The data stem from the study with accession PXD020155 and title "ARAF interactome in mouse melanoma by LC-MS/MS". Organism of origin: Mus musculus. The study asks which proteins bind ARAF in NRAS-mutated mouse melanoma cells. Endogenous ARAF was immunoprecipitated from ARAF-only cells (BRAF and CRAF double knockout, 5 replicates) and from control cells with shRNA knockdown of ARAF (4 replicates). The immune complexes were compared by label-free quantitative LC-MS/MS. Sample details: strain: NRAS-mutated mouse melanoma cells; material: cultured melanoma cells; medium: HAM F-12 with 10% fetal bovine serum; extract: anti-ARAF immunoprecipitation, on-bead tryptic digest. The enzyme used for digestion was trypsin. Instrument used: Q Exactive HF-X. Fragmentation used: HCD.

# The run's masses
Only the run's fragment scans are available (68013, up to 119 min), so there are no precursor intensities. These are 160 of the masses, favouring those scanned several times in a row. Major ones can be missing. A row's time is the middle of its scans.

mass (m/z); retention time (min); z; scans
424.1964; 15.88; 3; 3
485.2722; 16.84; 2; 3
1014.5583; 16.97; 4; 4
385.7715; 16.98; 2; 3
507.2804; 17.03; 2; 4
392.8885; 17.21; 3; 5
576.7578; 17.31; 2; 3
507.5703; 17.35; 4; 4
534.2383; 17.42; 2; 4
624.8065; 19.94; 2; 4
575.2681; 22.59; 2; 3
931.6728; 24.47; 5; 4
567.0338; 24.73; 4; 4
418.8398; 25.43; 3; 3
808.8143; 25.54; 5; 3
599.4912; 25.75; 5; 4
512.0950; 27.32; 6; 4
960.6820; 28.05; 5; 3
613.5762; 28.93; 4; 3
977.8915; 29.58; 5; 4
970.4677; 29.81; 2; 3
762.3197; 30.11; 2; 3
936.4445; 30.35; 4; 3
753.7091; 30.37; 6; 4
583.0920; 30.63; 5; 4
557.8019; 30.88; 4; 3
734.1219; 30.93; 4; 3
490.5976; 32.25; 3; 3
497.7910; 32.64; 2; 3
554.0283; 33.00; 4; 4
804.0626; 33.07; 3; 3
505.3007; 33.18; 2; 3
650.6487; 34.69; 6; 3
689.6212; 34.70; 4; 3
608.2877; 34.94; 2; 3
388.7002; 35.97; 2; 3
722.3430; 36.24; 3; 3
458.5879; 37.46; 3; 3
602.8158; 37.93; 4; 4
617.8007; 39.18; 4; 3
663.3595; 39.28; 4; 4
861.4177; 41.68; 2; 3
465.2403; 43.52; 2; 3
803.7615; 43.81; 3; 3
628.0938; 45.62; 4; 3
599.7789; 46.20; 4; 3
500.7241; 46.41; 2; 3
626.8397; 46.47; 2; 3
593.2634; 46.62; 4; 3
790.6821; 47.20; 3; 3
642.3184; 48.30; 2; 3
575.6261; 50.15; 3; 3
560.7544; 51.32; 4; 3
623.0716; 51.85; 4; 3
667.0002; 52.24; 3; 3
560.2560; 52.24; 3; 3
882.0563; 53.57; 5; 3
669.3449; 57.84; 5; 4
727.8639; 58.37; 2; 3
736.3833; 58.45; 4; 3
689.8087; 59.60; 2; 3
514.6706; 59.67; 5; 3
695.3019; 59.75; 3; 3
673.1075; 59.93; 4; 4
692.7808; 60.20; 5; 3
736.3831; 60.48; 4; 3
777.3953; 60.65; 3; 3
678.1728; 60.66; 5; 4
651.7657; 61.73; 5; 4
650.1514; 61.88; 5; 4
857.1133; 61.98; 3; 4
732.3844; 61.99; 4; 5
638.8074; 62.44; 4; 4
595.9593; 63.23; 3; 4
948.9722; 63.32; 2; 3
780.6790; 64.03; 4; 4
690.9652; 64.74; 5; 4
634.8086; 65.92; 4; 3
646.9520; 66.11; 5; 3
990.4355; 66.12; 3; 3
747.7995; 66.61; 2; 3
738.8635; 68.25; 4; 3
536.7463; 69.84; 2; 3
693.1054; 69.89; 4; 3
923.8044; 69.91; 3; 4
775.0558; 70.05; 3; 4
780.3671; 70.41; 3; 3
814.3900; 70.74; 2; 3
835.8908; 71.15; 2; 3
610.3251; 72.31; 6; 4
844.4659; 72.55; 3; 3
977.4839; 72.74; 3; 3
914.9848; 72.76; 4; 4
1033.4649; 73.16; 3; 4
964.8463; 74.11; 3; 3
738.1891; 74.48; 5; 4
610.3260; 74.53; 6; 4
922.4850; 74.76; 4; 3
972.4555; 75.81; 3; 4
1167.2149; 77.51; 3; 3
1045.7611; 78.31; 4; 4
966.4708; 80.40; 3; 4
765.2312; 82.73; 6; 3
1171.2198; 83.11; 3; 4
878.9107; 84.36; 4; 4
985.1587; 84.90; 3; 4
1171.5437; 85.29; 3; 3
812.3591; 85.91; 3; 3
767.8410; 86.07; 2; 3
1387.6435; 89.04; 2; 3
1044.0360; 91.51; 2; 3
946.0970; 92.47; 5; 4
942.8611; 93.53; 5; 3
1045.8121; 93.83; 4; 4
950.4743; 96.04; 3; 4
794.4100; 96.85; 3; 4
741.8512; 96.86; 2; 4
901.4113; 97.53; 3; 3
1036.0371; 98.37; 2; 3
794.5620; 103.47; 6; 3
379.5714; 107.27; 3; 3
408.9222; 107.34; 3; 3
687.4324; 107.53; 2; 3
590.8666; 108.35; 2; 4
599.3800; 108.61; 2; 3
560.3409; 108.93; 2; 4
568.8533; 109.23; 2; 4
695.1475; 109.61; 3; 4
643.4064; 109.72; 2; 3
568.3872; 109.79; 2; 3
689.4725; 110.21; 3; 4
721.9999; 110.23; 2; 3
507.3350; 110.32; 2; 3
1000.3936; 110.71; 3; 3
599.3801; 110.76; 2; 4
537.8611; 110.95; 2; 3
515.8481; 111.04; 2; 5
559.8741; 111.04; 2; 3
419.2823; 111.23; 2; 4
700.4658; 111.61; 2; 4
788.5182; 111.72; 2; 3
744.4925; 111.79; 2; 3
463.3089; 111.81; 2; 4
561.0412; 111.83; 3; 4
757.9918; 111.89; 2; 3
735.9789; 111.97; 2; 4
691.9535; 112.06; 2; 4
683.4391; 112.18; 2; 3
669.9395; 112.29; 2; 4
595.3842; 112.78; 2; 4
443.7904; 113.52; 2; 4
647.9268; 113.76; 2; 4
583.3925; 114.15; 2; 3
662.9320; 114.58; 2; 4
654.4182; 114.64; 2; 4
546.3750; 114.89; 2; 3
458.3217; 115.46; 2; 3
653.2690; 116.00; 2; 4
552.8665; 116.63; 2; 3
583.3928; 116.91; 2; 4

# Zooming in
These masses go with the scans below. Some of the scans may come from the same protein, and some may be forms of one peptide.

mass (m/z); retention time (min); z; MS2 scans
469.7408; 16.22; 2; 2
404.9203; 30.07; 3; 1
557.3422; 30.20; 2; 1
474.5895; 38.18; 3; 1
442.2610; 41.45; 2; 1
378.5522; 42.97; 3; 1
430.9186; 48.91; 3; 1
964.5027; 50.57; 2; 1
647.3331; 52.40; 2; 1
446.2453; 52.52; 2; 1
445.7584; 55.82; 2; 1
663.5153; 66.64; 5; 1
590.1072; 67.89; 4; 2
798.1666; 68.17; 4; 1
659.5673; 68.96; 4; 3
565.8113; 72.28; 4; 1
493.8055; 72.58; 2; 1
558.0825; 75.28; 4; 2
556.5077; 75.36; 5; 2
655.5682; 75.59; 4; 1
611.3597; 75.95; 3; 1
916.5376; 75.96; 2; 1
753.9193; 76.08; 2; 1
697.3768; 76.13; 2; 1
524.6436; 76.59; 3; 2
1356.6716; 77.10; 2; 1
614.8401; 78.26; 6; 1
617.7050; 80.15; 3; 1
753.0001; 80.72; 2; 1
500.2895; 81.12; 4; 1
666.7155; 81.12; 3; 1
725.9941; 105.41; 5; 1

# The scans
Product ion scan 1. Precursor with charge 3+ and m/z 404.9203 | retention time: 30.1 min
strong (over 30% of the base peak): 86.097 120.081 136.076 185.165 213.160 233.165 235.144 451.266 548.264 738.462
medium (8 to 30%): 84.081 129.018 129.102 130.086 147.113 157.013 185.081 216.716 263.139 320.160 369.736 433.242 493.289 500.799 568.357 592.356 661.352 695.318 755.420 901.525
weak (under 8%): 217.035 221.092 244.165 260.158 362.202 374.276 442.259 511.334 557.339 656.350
Sequence: VLVYGLGHKVK
Confidence: 99%
Assignments: 147.113 y1, 374.276 y3, 511.334 y4, 568.357 y5, 738.462 y7, 369.736 y7^2, 901.525 y8, 451.266 y8^2, 500.799 y9^2, 557.339 y10^2, 213.160 b2, 129.102 y1-H2O, 130.086 y1-NH3, 185.165 a2, 221.092 int. YG, 235.144 int. VY-CO, 263.139 int. VY, 320.160 int. VYG, 433.242 int. LVYG, 84.081 imm(K-NH3), 86.097 imm(L/I), 136.076 imm(Y)

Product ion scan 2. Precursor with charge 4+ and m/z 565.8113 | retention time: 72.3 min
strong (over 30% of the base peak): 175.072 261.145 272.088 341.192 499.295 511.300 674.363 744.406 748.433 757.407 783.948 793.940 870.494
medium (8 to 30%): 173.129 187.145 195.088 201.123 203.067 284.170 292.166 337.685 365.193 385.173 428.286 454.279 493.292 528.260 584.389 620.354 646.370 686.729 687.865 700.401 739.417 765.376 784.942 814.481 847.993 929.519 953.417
Sequence: DSSLYKAPWARVLVYGLGHK
Confidence: 99%
Assignments: 284.170 y2, 341.192 y3, 454.279 y4, 511.300 y5, 674.363 y6, 337.685 y6^2, 493.292 y9^2, 748.433 y13^2, 499.295 y13^3, 783.948 y14^2, 847.993 y15^2, 929.519 y16^2, 686.729 y18^3, 203.067 b2, 765.376 b7, 687.865 b12^2, 744.406 b13^2, 793.940 b14^2, 272.088 b3-H2O, 385.173 b4-H2O, 784.942 b14-H2O^2, 175.072 a2, 173.129 int. SL-CO, 195.088 int. GH, 201.123 int. SL, 292.166 int. YK, 365.193 int. GLGH

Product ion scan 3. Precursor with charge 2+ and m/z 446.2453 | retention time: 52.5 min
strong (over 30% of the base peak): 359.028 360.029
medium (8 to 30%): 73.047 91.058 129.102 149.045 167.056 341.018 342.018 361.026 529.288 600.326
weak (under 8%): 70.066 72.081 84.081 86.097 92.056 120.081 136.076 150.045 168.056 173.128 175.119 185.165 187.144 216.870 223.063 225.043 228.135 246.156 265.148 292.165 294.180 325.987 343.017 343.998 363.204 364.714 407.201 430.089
Sequence: YKAPWAR
Confidence: 65%
Assignments: 175.119 y1, 246.156 y2, 529.288 y4, 265.148 y4^2, 600.326 y5, 364.714 y6^2, 292.165 b2, 363.204 b3, 70.066 imm(P), 84.081 imm(K-NH3), 136.076 imm(Y)

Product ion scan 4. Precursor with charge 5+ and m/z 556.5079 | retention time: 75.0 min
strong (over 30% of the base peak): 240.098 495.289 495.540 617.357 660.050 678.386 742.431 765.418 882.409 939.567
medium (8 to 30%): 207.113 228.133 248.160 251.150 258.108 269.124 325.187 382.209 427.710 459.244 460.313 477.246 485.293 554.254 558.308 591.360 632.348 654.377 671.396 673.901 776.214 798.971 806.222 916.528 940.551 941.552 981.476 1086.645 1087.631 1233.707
Sequence: EQINSQTPGNLLHLFFTNVRPPKK
Confidence: 90%
Assignments: 939.567 y8, 1086.645 y9, 1233.707 y10, 617.357 y10^2, 673.901 y11^2, 742.431 y12^2, 495.289 y12^3, 798.971 y13^2, 660.050 y17^3, 258.108 b2, 240.098 b2-H2O, 554.254 b5-H2O, 228.133 int. IN, 251.150 int. LH, 269.124 int. PGN, 382.209 int. PGNL, 632.348 int. PGNLLH

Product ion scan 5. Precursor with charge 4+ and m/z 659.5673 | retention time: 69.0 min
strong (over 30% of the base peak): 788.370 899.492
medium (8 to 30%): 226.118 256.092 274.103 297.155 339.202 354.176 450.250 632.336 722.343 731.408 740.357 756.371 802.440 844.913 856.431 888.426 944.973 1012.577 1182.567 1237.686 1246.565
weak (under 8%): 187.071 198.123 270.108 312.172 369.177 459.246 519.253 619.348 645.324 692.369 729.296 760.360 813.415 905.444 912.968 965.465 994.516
Sequence: ASDADSTVLSIGGSKPEDM(+15.99)LWFHR
Confidence: 90%
Assignments: 459.246 y3, 645.324 y4, 905.444 y6, 1246.565 y9, 788.370 y13^2, 844.913 y14^2, 888.426 y15^2, 944.973 y16^2, 274.103 b3, 1182.567 y9-CH4SO, 722.343 y11-H2O^2, 756.371 y13-CH4SO^2, 856.431 y15-CH4SO^2, 912.968 y16-CH4SO^2, 256.092 b3-H2O
Another precursor seems to contribute: EASVGPAQPQLPAVLQESR (3+, m/z 659.69): 519.253 y4, 632.336 y5, 731.408 y6, 740.357 b8, 802.440 y7, 899.492 y8, 965.465 b10, 1012.577 y9, 1237.686 y11

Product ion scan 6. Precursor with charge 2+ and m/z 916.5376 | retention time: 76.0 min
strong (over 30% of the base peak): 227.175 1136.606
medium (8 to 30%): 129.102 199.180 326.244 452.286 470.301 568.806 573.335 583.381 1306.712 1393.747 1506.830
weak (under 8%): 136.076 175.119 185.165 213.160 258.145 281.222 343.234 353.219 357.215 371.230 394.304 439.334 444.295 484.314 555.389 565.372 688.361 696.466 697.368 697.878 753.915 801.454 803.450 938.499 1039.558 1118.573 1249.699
Sequence: LLVISGIPTHLDEAVVR
Confidence: 99%
Assignments: 175.119 y1, 444.295 y4, 573.335 y5, 688.361 y6, 801.454 y7, 938.499 y8, 1039.558 y9, 1136.606 y10, 568.806 y10^2, 1249.699 y11, 1306.712 y12, 1393.747 y13, 697.368 y13^2, 1506.830 y14, 753.915 y14^2, 803.450 y15^2, 227.175 b2, 326.244 b3, 583.381 b6, 696.466 b7, 565.372 b6-H2O, 199.180 a2, 555.389 a6, 185.165 int. LV-CO, 213.160 int. LV, 258.145 int. ISG, 357.215 int. VISG, 371.230 int. ISGI

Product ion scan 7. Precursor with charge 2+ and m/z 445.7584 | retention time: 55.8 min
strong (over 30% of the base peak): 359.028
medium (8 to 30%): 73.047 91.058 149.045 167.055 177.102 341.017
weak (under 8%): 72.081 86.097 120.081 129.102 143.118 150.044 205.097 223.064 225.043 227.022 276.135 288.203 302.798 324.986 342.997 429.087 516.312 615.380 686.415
Sequence: GFAVVEIR
Confidence: 90%
Assignments: 288.203 y2, 516.312 y4, 615.380 y5, 686.415 y6, 205.097 b2, 276.135 b3, 177.102 a2, 72.081 imm(V), 86.097 imm(L/I), 120.081 imm(F)

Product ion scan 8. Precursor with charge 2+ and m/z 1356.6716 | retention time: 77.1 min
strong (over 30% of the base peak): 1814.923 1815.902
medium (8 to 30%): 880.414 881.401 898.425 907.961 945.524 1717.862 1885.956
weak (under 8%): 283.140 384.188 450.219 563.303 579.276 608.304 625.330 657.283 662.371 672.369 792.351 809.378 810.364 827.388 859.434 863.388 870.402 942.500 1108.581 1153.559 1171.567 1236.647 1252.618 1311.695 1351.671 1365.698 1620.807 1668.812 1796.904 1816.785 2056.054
Sequence: DASPANTGLAPPPTADQYPSVVLSTDK
Confidence: 90%
Assignments: 450.219 y4, 563.303 y5, 662.371 y6, 945.524 y9, 1108.581 y10, 1236.647 y11, 1351.671 y12, 1620.807 y15, 1717.862 y16, 859.434 y16^2, 1814.923 y17, 907.961 y17^2, 1885.956 y18, 2056.054 y20, 657.283 b7, 827.388 b9, 898.425 b10, 1796.904 y17-H2O, 809.378 b9-H2O, 810.364 b9-NH3, 880.414 b10-H2O, 881.401 b10-NH3, 1171.567 b13-H2O, 283.140 int. PAN, 384.188 int. PANT, 579.276 int. PPPTAD

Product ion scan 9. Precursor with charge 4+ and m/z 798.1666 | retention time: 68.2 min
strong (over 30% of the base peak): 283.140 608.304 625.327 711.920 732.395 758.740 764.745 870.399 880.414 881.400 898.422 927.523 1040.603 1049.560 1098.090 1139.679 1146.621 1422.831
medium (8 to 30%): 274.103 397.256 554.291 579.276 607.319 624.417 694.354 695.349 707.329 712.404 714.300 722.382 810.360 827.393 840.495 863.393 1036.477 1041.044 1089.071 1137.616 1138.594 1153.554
Compared with scan 8, the neutral mass is about 477.31 Da heavier. Shared peaks include that scan's b9 and b10. Moved by the same mass, divided by the ion's charge: that scan's y4 to 927.523 (y8 here), y5 to 1040.603 (y9 here), y6 to 1139.679 (y10 here), y9 to 1422.831 (y13 here), y16^2 to 1098.090 (y20^2 here).
Sequence: DASPANTGLAPPPTADQYPSVVLSTDKVHIK
Confidence: 90%
Assignments: 397.256 y3, 624.417 y5, 840.495 y7, 927.523 y8, 1040.603 y9, 1139.679 y10, 1422.831 y13, 711.920 y13^2, 1049.560 y19^2, 1098.090 y20^2, 732.395 y20^3, 1146.621 y21^2, 764.745 y21^3, 274.103 b3, 714.300 b8, 827.393 b9, 898.422 b10, 1041.044 y19-NH3^2, 1137.616 y21-H2O^2, 810.360 b9-NH3, 880.414 b10-H2O, 881.400 b10-NH3, 283.140 int. PAN, 554.291 int. PANTGL, 579.276 int. PPPTAD

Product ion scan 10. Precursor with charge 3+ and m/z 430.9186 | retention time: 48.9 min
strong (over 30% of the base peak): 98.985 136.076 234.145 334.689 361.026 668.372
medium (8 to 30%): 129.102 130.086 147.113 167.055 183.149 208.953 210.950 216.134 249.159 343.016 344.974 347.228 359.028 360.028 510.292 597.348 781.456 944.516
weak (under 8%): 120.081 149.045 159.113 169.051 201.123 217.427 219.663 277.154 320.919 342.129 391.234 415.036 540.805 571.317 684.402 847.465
Sequence: PIRVSDIYLSK
Confidence: 99%
Assignments: 147.113 y1, 234.145 y2, 347.228 y3, 510.292 y4, 540.805 y9^2, 597.348 y10^2, 668.372 b6, 334.689 b6^2, 781.456 b7, 391.234 b7^2, 944.516 b8, 129.102 y1-H2O, 130.086 y1-NH3, 216.134 y2-H2O, 183.149 a2, 201.123 int. LS, 249.159 int. IY-CO, 277.154 int. IY, 136.076 imm(Y)

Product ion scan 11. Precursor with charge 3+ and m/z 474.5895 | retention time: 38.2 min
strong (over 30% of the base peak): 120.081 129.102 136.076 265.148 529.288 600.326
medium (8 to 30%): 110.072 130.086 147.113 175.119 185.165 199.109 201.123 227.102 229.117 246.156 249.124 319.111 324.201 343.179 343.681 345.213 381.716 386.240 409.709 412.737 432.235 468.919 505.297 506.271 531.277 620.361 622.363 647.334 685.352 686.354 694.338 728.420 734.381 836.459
Sequence: KDSSLYKAPWAR
Confidence: 99%
Assignments: 175.119 y1, 246.156 y2, 432.235 y3, 529.288 y4, 265.148 y4^2, 600.326 y5, 728.420 y6, 647.334 y11^2, 531.277 b5, 694.338 b6, 227.102 b2-NH3, 468.919 p-NH3^3, 201.123 int. SL, 136.076 imm(Y)
Another precursor seems to contribute: VRYSLDPENPTK (3+, m/z 473.58): 147.113 y1, 345.213 y3, 506.271 b4, 685.352 y6, 734.381 b6

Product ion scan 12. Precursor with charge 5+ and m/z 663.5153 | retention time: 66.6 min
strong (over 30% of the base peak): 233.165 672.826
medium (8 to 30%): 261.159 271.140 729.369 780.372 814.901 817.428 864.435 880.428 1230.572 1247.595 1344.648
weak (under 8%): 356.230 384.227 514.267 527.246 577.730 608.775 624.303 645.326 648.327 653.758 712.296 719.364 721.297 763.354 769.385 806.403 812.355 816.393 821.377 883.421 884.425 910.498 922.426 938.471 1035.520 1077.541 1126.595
Sequence: RQSSRAS(+79.97)DADSTVLSIGGSKPEDMLWFHR
Confidence: 30%
Also possible: RQSS(+79.97)RASDADSTVLSIGGSKPEDMLWFHR (25%); RQS(+79.97)SRASDADSTVLSIGGSKPEDMLWFHR (25%)
These differ only in where the modification sits.
Assignments for the leading candidate: 645.326 y4, 1230.572 y9, 780.372 y13^2, 880.428 y15^2, 577.730 b10^2, 721.297 b13^2, 821.377 b15^2, 712.296 b13-H2O^2, 812.355 b15-H2O^2

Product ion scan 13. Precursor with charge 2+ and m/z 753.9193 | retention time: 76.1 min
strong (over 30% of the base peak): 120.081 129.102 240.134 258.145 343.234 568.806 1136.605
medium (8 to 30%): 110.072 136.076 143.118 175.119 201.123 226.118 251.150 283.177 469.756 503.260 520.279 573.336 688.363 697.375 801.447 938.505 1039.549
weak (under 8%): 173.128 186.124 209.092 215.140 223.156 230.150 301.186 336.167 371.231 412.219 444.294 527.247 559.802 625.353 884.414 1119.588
Relative to scan 6, this peptide measures about 325.24 Da lighter. Recurring here: that scan's y5, y6, y7, y8, y9, y10, y10^2 and y13^2. Moved by the same mass: scan 6's b6 to 258.145 (b3 here), b7 to 371.231 (b4 here).
Sequence: ISGIPTHLDEAVVR
Confidence: 99%
Assignments: 175.119 y1, 444.294 y4, 573.336 y5, 688.363 y6, 801.447 y7, 938.505 y8, 469.756 y8^2, 1039.549 y9, 520.279 y9^2, 1136.605 y10, 568.806 y10^2, 625.353 y11^2, 697.375 y13^2, 201.123 b2, 258.145 b3, 371.231 b4, 1119.588 y10-NH3, 559.802 y10-H2O^2, 240.134 b3-H2O, 173.128 a2, 230.150 a3, 343.234 a4, 223.156 int. HL-CO, 251.150 int. HL, 336.167 int. PTH, 110.072 imm(H)

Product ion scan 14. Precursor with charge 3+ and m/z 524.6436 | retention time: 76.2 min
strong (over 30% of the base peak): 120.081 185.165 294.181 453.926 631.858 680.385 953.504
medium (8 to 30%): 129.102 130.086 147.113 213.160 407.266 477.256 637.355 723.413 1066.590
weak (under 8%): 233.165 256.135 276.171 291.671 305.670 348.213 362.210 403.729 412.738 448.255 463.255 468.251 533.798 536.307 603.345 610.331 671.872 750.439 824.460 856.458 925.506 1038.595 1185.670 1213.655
Sequence: LVPGAREVLTEIFK
Confidence: 99%
Assignments: 147.113 y1, 294.181 y2, 407.266 y3, 536.307 y4, 637.355 y5, 750.439 y6, 603.345 y10^2, 631.858 y11^2, 680.385 y12^2, 453.926 y12^3, 213.160 b2, 723.413 b7, 362.210 b7^2, 129.102 y1-H2O, 130.086 y1-NH3, 276.171 y2-H2O, 671.872 y12-NH3^2, 185.165 a2, 610.331 int. PGAREV, 120.081 imm(F)

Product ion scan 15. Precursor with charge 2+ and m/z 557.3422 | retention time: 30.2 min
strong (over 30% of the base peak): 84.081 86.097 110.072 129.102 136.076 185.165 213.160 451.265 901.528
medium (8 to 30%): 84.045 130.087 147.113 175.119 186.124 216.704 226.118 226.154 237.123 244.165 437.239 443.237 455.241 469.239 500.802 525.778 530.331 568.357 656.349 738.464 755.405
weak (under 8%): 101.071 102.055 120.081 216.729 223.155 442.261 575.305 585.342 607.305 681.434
Relative to scan 1, this peptide measures about 99.07 Da lighter. Recurring here: scan 1's y1, y5, y7, y8, y8^2 and y9^2.
Sequence: LVYGLGHKVK
Confidence: 99%
Assignments: 147.113 y1, 568.357 y5, 681.434 y6, 738.464 y7, 901.528 y8, 451.265 y8^2, 500.802 y9^2, 213.160 b2, 129.102 y1-H2O, 130.087 y1-NH3, 585.342 b6-H2O, 185.165 a2, 84.081 imm(K-NH3), 86.097 imm(L/I), 110.072 imm(H), 136.076 imm(Y)

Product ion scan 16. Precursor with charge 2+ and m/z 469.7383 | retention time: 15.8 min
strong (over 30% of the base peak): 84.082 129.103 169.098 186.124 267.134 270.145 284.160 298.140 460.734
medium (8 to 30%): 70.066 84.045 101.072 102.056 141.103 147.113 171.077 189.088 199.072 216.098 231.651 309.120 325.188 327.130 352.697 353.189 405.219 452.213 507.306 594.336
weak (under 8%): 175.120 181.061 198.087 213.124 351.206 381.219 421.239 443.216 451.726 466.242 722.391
Sequence: ESQSGFRK
Confidence: 99%
Assignments: 147.113 y1, 507.306 y4, 594.336 y5, 722.391 y6, 405.219 y7^2, 129.103 y1-H2O, 352.697 y6-H2O^2, 353.189 y6-NH3^2, 199.072 b2-H2O, 327.130 b3-H2O, 102.056 a1, 189.088 a2, 460.734 p-H2O^2, 84.045 imm(E-H2O), 84.082 imm(K-NH3), 101.072 imm(Q)

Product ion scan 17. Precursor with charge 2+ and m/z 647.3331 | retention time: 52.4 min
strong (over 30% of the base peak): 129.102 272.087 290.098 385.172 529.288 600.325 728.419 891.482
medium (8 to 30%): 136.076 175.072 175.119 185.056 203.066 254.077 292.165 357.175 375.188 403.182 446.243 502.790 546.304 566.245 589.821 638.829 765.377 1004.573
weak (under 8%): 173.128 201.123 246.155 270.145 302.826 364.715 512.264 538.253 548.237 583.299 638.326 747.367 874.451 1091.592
Against scan 11, this peptide measures about 128.10 Da lighter. Recurring here: that scan's y1, y2, y4, y5 and y6. Moved by the same mass: that scan's b5 to 403.182 (b4 here), b6 to 566.245 (b5 here).
Sequence: DSSLYKAPWAR
Confidence: 99%
Assignments: 175.119 y1, 246.155 y2, 529.288 y4, 600.325 y5, 728.419 y6, 364.715 y6^2, 891.482 y7, 446.243 y7^2, 1004.573 y8, 502.790 y8^2, 1091.592 y9, 546.304 y9^2, 589.821 y10^2, 203.066 b2, 290.098 b3, 403.182 b4, 566.245 b5, 765.377 b7, 512.264 y4-NH3, 583.299 y5-NH3, 874.451 y7-NH3, 185.056 b2-H2O, 272.087 b3-H2O, 385.172 b4-H2O, 548.237 b5-H2O, 747.367 b7-H2O, 175.072 a2, 375.188 a4, 538.253 a5, 638.326 p-H2O^2, 173.128 int. SL-CO, 201.123 int. SL, 292.165 int. YK, 136.076 imm(Y), 638.829 p-H2O^2+i

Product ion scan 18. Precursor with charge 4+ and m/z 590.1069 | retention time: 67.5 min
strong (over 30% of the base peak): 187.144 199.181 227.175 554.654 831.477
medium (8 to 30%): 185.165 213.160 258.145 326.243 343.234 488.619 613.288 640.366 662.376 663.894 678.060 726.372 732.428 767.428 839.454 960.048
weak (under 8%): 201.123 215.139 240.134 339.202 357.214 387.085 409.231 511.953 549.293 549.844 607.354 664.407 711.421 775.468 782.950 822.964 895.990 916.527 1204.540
Against scan 6, the neutral mass is about 525.34 Da heavier. Recurring here: scan 6's b2 and b3. Moved by the same mass, divided by the ion's charge: scan 6's y10^2 to 831.477 (y15^2 here), y13^2 to 960.048 (y18^2 here).
Sequence: LLVISGIPTHLDEAVVRGAIRK
Confidence: 90%
Assignments: 549.844 y10^2, 607.354 y11^2, 663.894 y12^2, 732.428 y13^2, 488.619 y13^3, 782.950 y14^2, 831.477 y15^2, 554.654 y15^3, 916.527 y17^2, 960.048 y18^2, 640.366 y18^3, 678.060 y19^3, 227.175 b2, 326.243 b3, 822.964 y15-NH3^2, 199.181 a2, 185.165 int. LV-CO, 201.123 int. IS, 213.160 int. LV, 240.134 int. ISG-H2O, 258.145 int. ISG, 357.214 int. VISG
Another precursor seems to contribute: TIIDKSSEMGIENVILGM(+15.99)PHR (4+, m/z 589.81): 215.139 b2, 409.231 y3, 613.288 y5, 726.372 y6, 839.454 y7

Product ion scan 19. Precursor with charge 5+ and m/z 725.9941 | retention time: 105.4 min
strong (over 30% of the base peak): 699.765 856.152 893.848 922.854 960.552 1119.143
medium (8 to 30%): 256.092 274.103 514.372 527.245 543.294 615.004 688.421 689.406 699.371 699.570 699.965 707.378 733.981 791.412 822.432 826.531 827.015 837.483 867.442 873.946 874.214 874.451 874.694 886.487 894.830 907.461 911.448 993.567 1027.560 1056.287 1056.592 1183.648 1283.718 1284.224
Sequence: ASDADSTVLSIGGSKPEDMLWFHRALTLLIILR
Confidence: 90%
Assignments: 514.372 y4, 1119.143 y18^2, 1283.718 y22^2, 856.152 y22^3, 893.848 y23^3, 922.854 y24^3, 960.552 y25^3, 993.567 y26^3, 274.103 b3, 256.092 b3-H2O, 1284.224 y22^2+i

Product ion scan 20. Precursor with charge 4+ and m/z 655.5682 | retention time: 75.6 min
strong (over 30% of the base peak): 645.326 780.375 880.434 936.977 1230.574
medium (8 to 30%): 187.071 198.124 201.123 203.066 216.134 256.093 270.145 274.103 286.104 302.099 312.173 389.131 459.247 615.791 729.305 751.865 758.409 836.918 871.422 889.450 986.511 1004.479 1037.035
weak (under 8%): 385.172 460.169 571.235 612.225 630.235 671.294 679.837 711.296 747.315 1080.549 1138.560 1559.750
Against scan 5, this peptide measures about 16.00 Da lighter. Shared peaks include that scan's b3, y3 and y4. Moved by the same mass, divided by the ion's charge: that scan's y6 to 889.450, y9 to 1230.574, y13^2 to 780.375, y14^2 to 836.918, y15^2 to 880.434.
Sequence: ASDADSTVLSIGGSKPEDMLWFHR
Confidence: 99%
Assignments: 459.247 y3, 645.326 y4, 758.409 y5, 889.450 y6, 1004.479 y7, 1230.574 y9, 615.791 y9^2, 679.837 y10^2, 751.865 y12^2, 1559.750 y13, 780.375 y13^2, 836.918 y14^2, 880.434 y15^2, 936.977 y16^2, 986.511 y17^2, 1037.035 y18^2, 1080.549 y19^2, 274.103 b3, 460.169 b5, 747.315 b8, 871.422 y15-H2O^2, 256.093 b3-H2O, 630.235 b7-H2O, 729.305 b8-H2O, 187.071 int. DA, 198.124 int. SK-H2O, 201.123 int. TV, 203.066 int. SD, 216.134 int. SK, 302.099 int. DAD, 389.131 int. SDAD

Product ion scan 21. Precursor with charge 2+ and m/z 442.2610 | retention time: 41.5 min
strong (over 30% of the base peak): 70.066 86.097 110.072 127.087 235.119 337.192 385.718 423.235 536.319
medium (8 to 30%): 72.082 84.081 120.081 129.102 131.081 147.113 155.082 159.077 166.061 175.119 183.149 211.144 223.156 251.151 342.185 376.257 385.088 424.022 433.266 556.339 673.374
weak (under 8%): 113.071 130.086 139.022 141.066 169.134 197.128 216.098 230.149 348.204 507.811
Sequence: LPHLFTR
Confidence: 98%
Assignments: 175.119 y1, 423.235 y3, 536.319 y4, 673.374 y5, 337.192 y5^2, 385.718 y6^2, 211.144 b2, 348.204 b3, 183.149 a2, 223.156 int. HL-CO, 235.119 int. PH, 251.151 int. HL, 70.066 imm(P), 86.097 imm(L/I), 110.072 imm(H), 120.081 imm(F)

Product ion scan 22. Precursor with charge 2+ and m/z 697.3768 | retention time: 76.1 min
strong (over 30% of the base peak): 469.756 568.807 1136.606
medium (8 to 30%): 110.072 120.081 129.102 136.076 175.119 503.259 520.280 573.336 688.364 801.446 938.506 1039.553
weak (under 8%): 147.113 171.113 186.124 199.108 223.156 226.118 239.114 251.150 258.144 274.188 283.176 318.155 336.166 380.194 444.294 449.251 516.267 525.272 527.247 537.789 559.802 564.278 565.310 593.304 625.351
Relative to scan 13, the neutral mass is about 113.09 Da lighter. Shared peaks include scan 13's y7, y8, y8^2, y9, y9^2, y10, y10^2 and y11^2. Moved by the same mass: scan 13's b4 to 258.144 (b3 here).
Sequence: SGIPTHLDEAVVR
Confidence: 99%
Assignments: 175.119 y1, 274.188 y2, 444.294 y4, 573.336 y5, 688.364 y6, 801.446 y7, 938.506 y8, 469.756 y8^2, 1039.553 y9, 520.280 y9^2, 1136.606 y10, 568.807 y10^2, 625.351 y11^2, 258.144 b3, 593.304 b6, 559.802 y10-H2O^2, 565.310 a6, 171.113 int. GI, 199.108 int. PT, 223.156 int. HL-CO, 239.114 int. TH, 251.150 int. HL, 318.155 int. PTH-H2O, 336.166 int. PTH, 449.251 int. IPTH, 564.278 int. PTHLD, 110.072 imm(H)

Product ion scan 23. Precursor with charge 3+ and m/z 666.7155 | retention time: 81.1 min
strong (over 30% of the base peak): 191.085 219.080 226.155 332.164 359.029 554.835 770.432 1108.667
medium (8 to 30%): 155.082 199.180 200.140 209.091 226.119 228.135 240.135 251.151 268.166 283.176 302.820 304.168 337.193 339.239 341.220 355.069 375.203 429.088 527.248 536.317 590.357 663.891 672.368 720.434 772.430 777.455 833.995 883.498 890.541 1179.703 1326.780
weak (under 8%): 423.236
Relative to scan 21, the neutral mass is about 1114.62 Da heavier. Recurring here: scan 21's y3, y4 and y5^2.
Sequence: M(+15.99)ALLNIFAPKLPHLFTR
Confidence: 99%
Assignments: 423.236 y3, 536.317 y4, 337.193 y5^2, 770.432 y6, 1108.667 y9, 554.835 y9^2, 1179.703 y10, 590.357 y10^2, 1326.780 y11, 663.891 y11^2, 720.434 y12^2, 777.455 y13^2, 833.995 y14^2, 890.541 y15^2, 219.080 b2, 332.164 b3, 672.368 b6, 155.082 b2-CH4SO, 268.166 b3-CH4SO, 191.085 a2, 304.168 a3, 200.140 int. LN-CO, 226.155 int. PK, 228.135 int. LN, 251.151 int. HL, 339.239 int. PKL, 341.220 int. LLN, 375.203 int. NIF

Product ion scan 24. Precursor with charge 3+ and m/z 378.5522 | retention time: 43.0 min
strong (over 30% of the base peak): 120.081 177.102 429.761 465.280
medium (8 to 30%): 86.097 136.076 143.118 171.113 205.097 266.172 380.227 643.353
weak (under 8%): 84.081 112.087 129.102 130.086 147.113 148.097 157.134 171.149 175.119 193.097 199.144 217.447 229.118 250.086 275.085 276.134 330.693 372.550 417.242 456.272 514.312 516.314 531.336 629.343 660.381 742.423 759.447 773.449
Against scan 7, the neutral mass is about 243.13 Da heavier. The peaks in common include that scan's b2 and b3. Shifted by that mass: scan 7's y2 to 531.336 (y4 here), y4 to 759.447 (y6 here).
Sequence: GFAVVEIRSR
Confidence: 99%
Assignments: 175.119 y1, 531.336 y4, 266.172 y4^2, 660.381 y5, 330.693 y5^2, 759.447 y6, 380.227 y6^2, 429.761 y7^2, 465.280 y8^2, 205.097 b2, 276.134 b3, 514.312 y4-NH3, 643.353 y5-NH3, 742.423 y6-NH3, 456.272 y8-H2O^2, 177.102 a2, 372.550 p-H2O^3, 143.118 int. AV-CO, 171.113 int. AV, 171.149 int. VV-CO, 199.144 int. VV, 229.118 int. VE, 86.097 imm(L/I), 112.087 imm(R-NH3), 120.081 imm(F)

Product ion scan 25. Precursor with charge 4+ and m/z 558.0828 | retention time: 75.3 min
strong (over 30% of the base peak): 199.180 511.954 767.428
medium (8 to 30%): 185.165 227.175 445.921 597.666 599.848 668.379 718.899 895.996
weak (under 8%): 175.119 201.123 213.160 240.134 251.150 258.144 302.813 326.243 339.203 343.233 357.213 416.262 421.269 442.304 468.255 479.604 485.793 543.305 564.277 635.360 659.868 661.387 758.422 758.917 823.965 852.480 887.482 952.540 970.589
Against scan 18, this peptide measures about 128.10 Da lighter. Shared peaks include scan 18's b2 and b3. Moved by the same mass, divided by the ion's charge: that scan's y10^2 to 485.793 (y9^2 here), y11^2 to 543.305 (y10^2 here), y12^2 to 599.848 (y11^2 here), y13^2 to 668.379 (y12^2 here), y13^3 to 445.921 (y12^3 here).
Sequence: LLVISGIPTHLDEAVVRGAIR
Confidence: 99%
Assignments: 175.119 y1, 416.262 y4, 421.269 y8^2, 485.793 y9^2, 543.305 y10^2, 599.848 y11^2, 668.379 y12^2, 445.921 y12^3, 718.899 y13^2, 479.604 y13^3, 767.428 y14^2, 511.954 y14^3, 823.965 y15^2, 852.480 y16^2, 895.996 y17^2, 597.666 y17^3, 952.540 y18^2, 635.360 y18^3, 227.175 b2, 326.243 b3, 659.868 y12-NH3^2, 758.422 y14-H2O^2, 758.917 y14-NH3^2, 887.482 y17-NH3^2, 199.180 a2, 185.165 int. LV-CO, 201.123 int. IS, 213.160 int. LV, 240.134 int. ISG-H2O, 251.150 int. HL, 258.144 int. ISG, 357.213 int. VISG, 564.277 int. PTHLD

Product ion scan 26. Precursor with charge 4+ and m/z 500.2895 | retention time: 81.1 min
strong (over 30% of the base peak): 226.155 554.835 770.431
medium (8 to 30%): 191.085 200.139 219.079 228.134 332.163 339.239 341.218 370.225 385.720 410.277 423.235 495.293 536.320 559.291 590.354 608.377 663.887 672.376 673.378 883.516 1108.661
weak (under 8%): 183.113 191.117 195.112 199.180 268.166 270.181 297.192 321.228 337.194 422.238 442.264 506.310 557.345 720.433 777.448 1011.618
Same neutral mass as scan 23, at another charge and at about the same time. The peaks in common include that scan's y5^2, y6, y9, y9^2, y10^2, y11^2, y12^2 and y13^2.
Sequence: M(+15.99)ALLNIFAPKLPHLFTR
Confidence: 99%
Assignments: 423.235 y3, 536.320 y4, 673.378 y5, 337.194 y5^2, 770.431 y6, 385.720 y6^2, 883.516 y7, 442.264 y7^2, 1011.618 y8, 506.310 y8^2, 1108.661 y9, 554.835 y9^2, 370.225 y9^3, 590.354 y10^2, 663.887 y11^2, 720.433 y12^2, 777.448 y13^2, 219.079 b2, 332.163 b3, 559.291 b5, 672.376 b6, 268.166 b3-CH4SO, 495.293 b5-CH4SO, 608.377 b6-CH4SO, 191.085 a2, 200.139 int. LN-CO, 226.155 int. PK, 228.134 int. LN, 297.192 int. APK, 339.239 int. PKL, 341.218 int. LLN, 410.277 int. APKL

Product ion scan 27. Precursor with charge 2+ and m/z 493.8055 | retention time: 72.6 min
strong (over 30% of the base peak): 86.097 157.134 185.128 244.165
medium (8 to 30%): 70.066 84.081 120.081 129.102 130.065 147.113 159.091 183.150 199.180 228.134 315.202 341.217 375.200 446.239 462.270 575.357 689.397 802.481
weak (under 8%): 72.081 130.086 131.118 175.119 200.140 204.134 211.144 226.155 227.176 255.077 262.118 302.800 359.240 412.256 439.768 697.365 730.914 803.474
Sequence: ALLNIFAPK
Confidence: 99%
Assignments: 147.113 y1, 244.165 y2, 315.202 y3, 462.270 y4, 575.357 y5, 689.397 y6, 802.481 y7, 185.128 b2, 412.256 b4, 129.102 y1-H2O, 130.086 y1-NH3, 226.155 y2-H2O, 157.134 a2, 199.180 int. LL-CO, 200.140 int. LN-CO, 227.176 int. LL, 228.134 int. LN, 341.217 int. LLN, 375.200 int. NIF, 446.239 int. NIFA, 70.066 imm(P), 84.081 imm(K-NH3), 86.097 imm(L/I), 120.081 imm(F)

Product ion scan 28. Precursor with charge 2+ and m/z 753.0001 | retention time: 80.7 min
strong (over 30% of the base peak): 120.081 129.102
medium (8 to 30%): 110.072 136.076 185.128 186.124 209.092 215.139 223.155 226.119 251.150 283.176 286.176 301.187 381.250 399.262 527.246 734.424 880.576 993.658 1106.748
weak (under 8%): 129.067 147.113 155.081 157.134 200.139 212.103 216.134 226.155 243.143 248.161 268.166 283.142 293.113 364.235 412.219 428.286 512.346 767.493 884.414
Sequence: ALTLLIILRHLTK
Confidence: 99%
Assignments: 147.113 y1, 248.161 y2, 767.493 y6, 880.576 y7, 993.658 y8, 1106.748 y9, 185.128 b2, 286.176 b3, 399.262 b4, 512.346 b5, 129.102 y1-H2O, 268.166 b3-H2O, 381.250 b4-H2O, 157.134 a2, 110.072 imm(H)

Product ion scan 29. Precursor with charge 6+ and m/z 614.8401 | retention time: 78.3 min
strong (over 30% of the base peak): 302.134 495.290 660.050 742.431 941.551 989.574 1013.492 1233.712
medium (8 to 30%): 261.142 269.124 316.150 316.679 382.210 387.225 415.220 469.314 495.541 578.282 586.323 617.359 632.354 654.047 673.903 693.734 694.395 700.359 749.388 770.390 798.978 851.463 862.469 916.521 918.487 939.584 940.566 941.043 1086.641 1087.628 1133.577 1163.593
Relative to scan 4, the neutral mass is about 905.49 Da heavier. Shared peaks include that scan's y9, y10, y10^2, y11^2, y12^2, y12^3, y13^2 and y17^3. Moved by the same mass: scan 4's b2 to 1163.593 (b10 here).
Sequence: VSDIYLSKEQINSQTPGNLLHLFFTNVRPPKK
Confidence: 90%
Assignments: 469.314 y4, 939.584 y8, 1086.641 y9, 1233.712 y10, 617.359 y10^2, 673.903 y11^2, 742.431 y12^2, 495.290 y12^3, 798.978 y13^2, 941.043 y16^2, 989.574 y17^2, 660.050 y17^3, 693.734 y18^3, 302.134 b3, 415.220 b4, 578.282 b5, 1163.593 b10, 387.225 a4, 269.124 int. PGN, 316.150 int. SDI, 382.210 int. PGNL, 632.354 int. PGNLLH, 941.551 y16^2+i

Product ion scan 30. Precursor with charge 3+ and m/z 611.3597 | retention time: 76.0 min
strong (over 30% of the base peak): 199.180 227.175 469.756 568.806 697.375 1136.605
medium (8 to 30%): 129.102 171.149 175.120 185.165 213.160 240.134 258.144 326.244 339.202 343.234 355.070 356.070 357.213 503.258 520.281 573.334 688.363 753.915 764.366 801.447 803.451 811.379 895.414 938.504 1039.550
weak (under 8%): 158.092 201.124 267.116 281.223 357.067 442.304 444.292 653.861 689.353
Same neutral mass as scan 6, at another charge and at about the same time. Shared peaks include scan 6's y7, y8, y9, y10, y10^2, y13^2, y14^2 and y15^2.
Sequence: LLVISGIPTHLDEAVVR
Confidence: 99%
Assignments: 175.120 y1, 444.292 y4, 573.334 y5, 688.363 y6, 801.447 y7, 938.504 y8, 469.756 y8^2, 1039.550 y9, 520.281 y9^2, 1136.605 y10, 568.806 y10^2, 653.861 y12^2, 697.375 y13^2, 753.915 y14^2, 803.451 y15^2, 227.175 b2, 326.244 b3, 158.092 y1-NH3, 199.180 a2, 185.165 int. LV-CO, 201.124 int. IS, 213.160 int. LV, 240.134 int. ISG-H2O, 258.144 int. ISG, 357.213 int. VISG

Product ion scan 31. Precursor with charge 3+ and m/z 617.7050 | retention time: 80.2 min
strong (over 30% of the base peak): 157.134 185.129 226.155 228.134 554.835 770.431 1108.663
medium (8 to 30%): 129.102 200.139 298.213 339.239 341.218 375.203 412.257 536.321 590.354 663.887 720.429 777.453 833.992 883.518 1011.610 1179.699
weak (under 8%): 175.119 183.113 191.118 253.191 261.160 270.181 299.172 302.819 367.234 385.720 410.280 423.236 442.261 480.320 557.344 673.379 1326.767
Compared with scan 27, this peptide measures about 864.50 Da heavier. Recurring here: scan 27's b2 and b4. Moved by the same mass: scan 27's y1 to 1011.610 (y8 here), y2 to 1108.663 (y9 here), y3 to 1179.699 (y10 here), y4 to 1326.767 (y11 here).
Sequence: ALLNIFAPKLPHLFTR
Confidence: 99%
Assignments: 175.119 y1, 423.236 y3, 536.321 y4, 673.379 y5, 770.431 y6, 385.720 y6^2, 883.518 y7, 442.261 y7^2, 1011.610 y8, 1108.663 y9, 554.835 y9^2, 1179.699 y10, 590.354 y10^2, 1326.767 y11, 663.887 y11^2, 720.429 y12^2, 777.453 y13^2, 833.992 y14^2, 185.129 b2, 298.213 b3, 412.257 b4, 157.134 a2, 200.139 int. LN-CO, 226.155 int. PK, 228.134 int. LN, 261.160 int. IF, 339.239 int. PKL, 341.218 int. LLN, 375.203 int. NIF, 410.280 int. APKL

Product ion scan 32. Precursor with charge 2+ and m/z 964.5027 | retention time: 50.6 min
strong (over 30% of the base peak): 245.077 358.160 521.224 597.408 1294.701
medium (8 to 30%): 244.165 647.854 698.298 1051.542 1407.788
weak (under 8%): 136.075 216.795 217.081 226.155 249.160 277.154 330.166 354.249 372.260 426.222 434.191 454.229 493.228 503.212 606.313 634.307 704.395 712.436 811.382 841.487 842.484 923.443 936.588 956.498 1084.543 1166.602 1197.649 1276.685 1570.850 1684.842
Sequence: DEIYIPLQDEDPKKPK
Confidence: 99%
Assignments: 244.165 y2, 372.260 y3, 597.408 y5, 712.436 y6, 956.498 y8, 1197.649 y10, 1294.701 y11, 647.854 y11^2, 1407.788 y12, 704.395 y12^2, 1570.850 y13, 245.077 b2, 358.160 b3, 521.224 b4, 634.307 b5, 1684.842 b14, 226.155 y2-H2O, 354.249 y3-H2O, 1276.685 y11-H2O, 503.212 b4-H2O, 217.081 a2, 330.166 a3, 493.228 a4, 606.313 a5, 249.160 int. IY-CO, 277.154 int. IY, 454.229 int. PLQD, 698.298 int. PLQDED, 136.075 imm(Y)

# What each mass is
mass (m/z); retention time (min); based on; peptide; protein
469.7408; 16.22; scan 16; ESQSGFRK; Hectd4
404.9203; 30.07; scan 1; VLVYGLGHKVK; Hectd4
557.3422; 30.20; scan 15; LVYGLGHKVK; Hectd4
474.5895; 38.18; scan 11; KDSSLYKAPWAR; Hectd4
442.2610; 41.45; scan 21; LPHLFTR; Hectd4
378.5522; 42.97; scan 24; GFAVVEIRSR; Hectd4
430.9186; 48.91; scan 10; PIRVSDIYLSK; Hectd4
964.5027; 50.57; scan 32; DEIYIPLQDEDPKKPK; Hectd4
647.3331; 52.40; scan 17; DSSLYKAPWAR; Hectd4
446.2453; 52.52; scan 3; YKAPWAR (uncertain); Hectd4, if the peptide is right
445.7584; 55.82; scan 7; GFAVVEIR; Hectd4
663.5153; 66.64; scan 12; RQSSRAS(+79.97)DADSTVLSIGGSKPEDMLWFHR (only a guess); Hectd4, if the peptide is right
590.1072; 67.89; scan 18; LLVISGIPTHLDEAVVRGAIRK; Hectd4
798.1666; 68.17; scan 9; DASPANTGLAPPPTADQYPSVVLSTDKVHIK; Hectd4
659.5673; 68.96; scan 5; ASDADSTVLSIGGSKPEDM(+15.99)LWFHR; Hectd4
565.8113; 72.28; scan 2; DSSLYKAPWARVLVYGLGHK; Hectd4
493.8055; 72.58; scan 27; ALLNIFAPK; Hectd4
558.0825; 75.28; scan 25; LLVISGIPTHLDEAVVRGAIR; Hectd4
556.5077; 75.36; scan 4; EQINSQTPGNLLHLFFTNVRPPKK; Hectd4
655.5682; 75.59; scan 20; ASDADSTVLSIGGSKPEDMLWFHR; Hectd4
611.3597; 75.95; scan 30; LLVISGIPTHLDEAVVR; Hectd4
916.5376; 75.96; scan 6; LLVISGIPTHLDEAVVR; Hectd4
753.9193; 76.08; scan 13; ISGIPTHLDEAVVR; Hectd4
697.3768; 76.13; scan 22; SGIPTHLDEAVVR; Hectd4
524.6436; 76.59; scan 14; LVPGAREVLTEIFK; Hectd4
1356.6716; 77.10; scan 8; DASPANTGLAPPPTADQYPSVVLSTDK; Hectd4
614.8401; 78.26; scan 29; VSDIYLSKEQINSQTPGNLLHLFFTNVRPPKK; Hectd4
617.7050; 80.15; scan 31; ALLNIFAPKLPHLFTR; Hectd4
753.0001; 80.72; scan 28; ALTLLIILRHLTK; Hectd4
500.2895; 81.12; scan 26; M(+15.99)ALLNIFAPKLPHLFTR; Hectd4
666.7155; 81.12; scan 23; M(+15.99)ALLNIFAPKLPHLFTR; Hectd4
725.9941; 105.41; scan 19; ASDADSTVLSIGGSKPEDMLWFHRALTLLIILR; Hectd4

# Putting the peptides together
- Scans 1, 2, 4, 5, 6, 7, 8, 9, 10, 11, 13, 14, 15, 16, 17, 18, 19, 20, 21, 22, 23, 24, 25, 26, 27, 28, 29, 30, 31 and 32: 27 peptides of HECT domain E3 ubiquitin protein ligase 4 (Hectd4, E9Q2E4). These scans cover residues 2873-2889, 3022-3051, 3067-3097, 3334-3370, 3399-3420, 3431-3446, 3589-3598, 3667-3680 and 3696-3730 of its 4418 residues. Scans 3 and 12 may belong here too.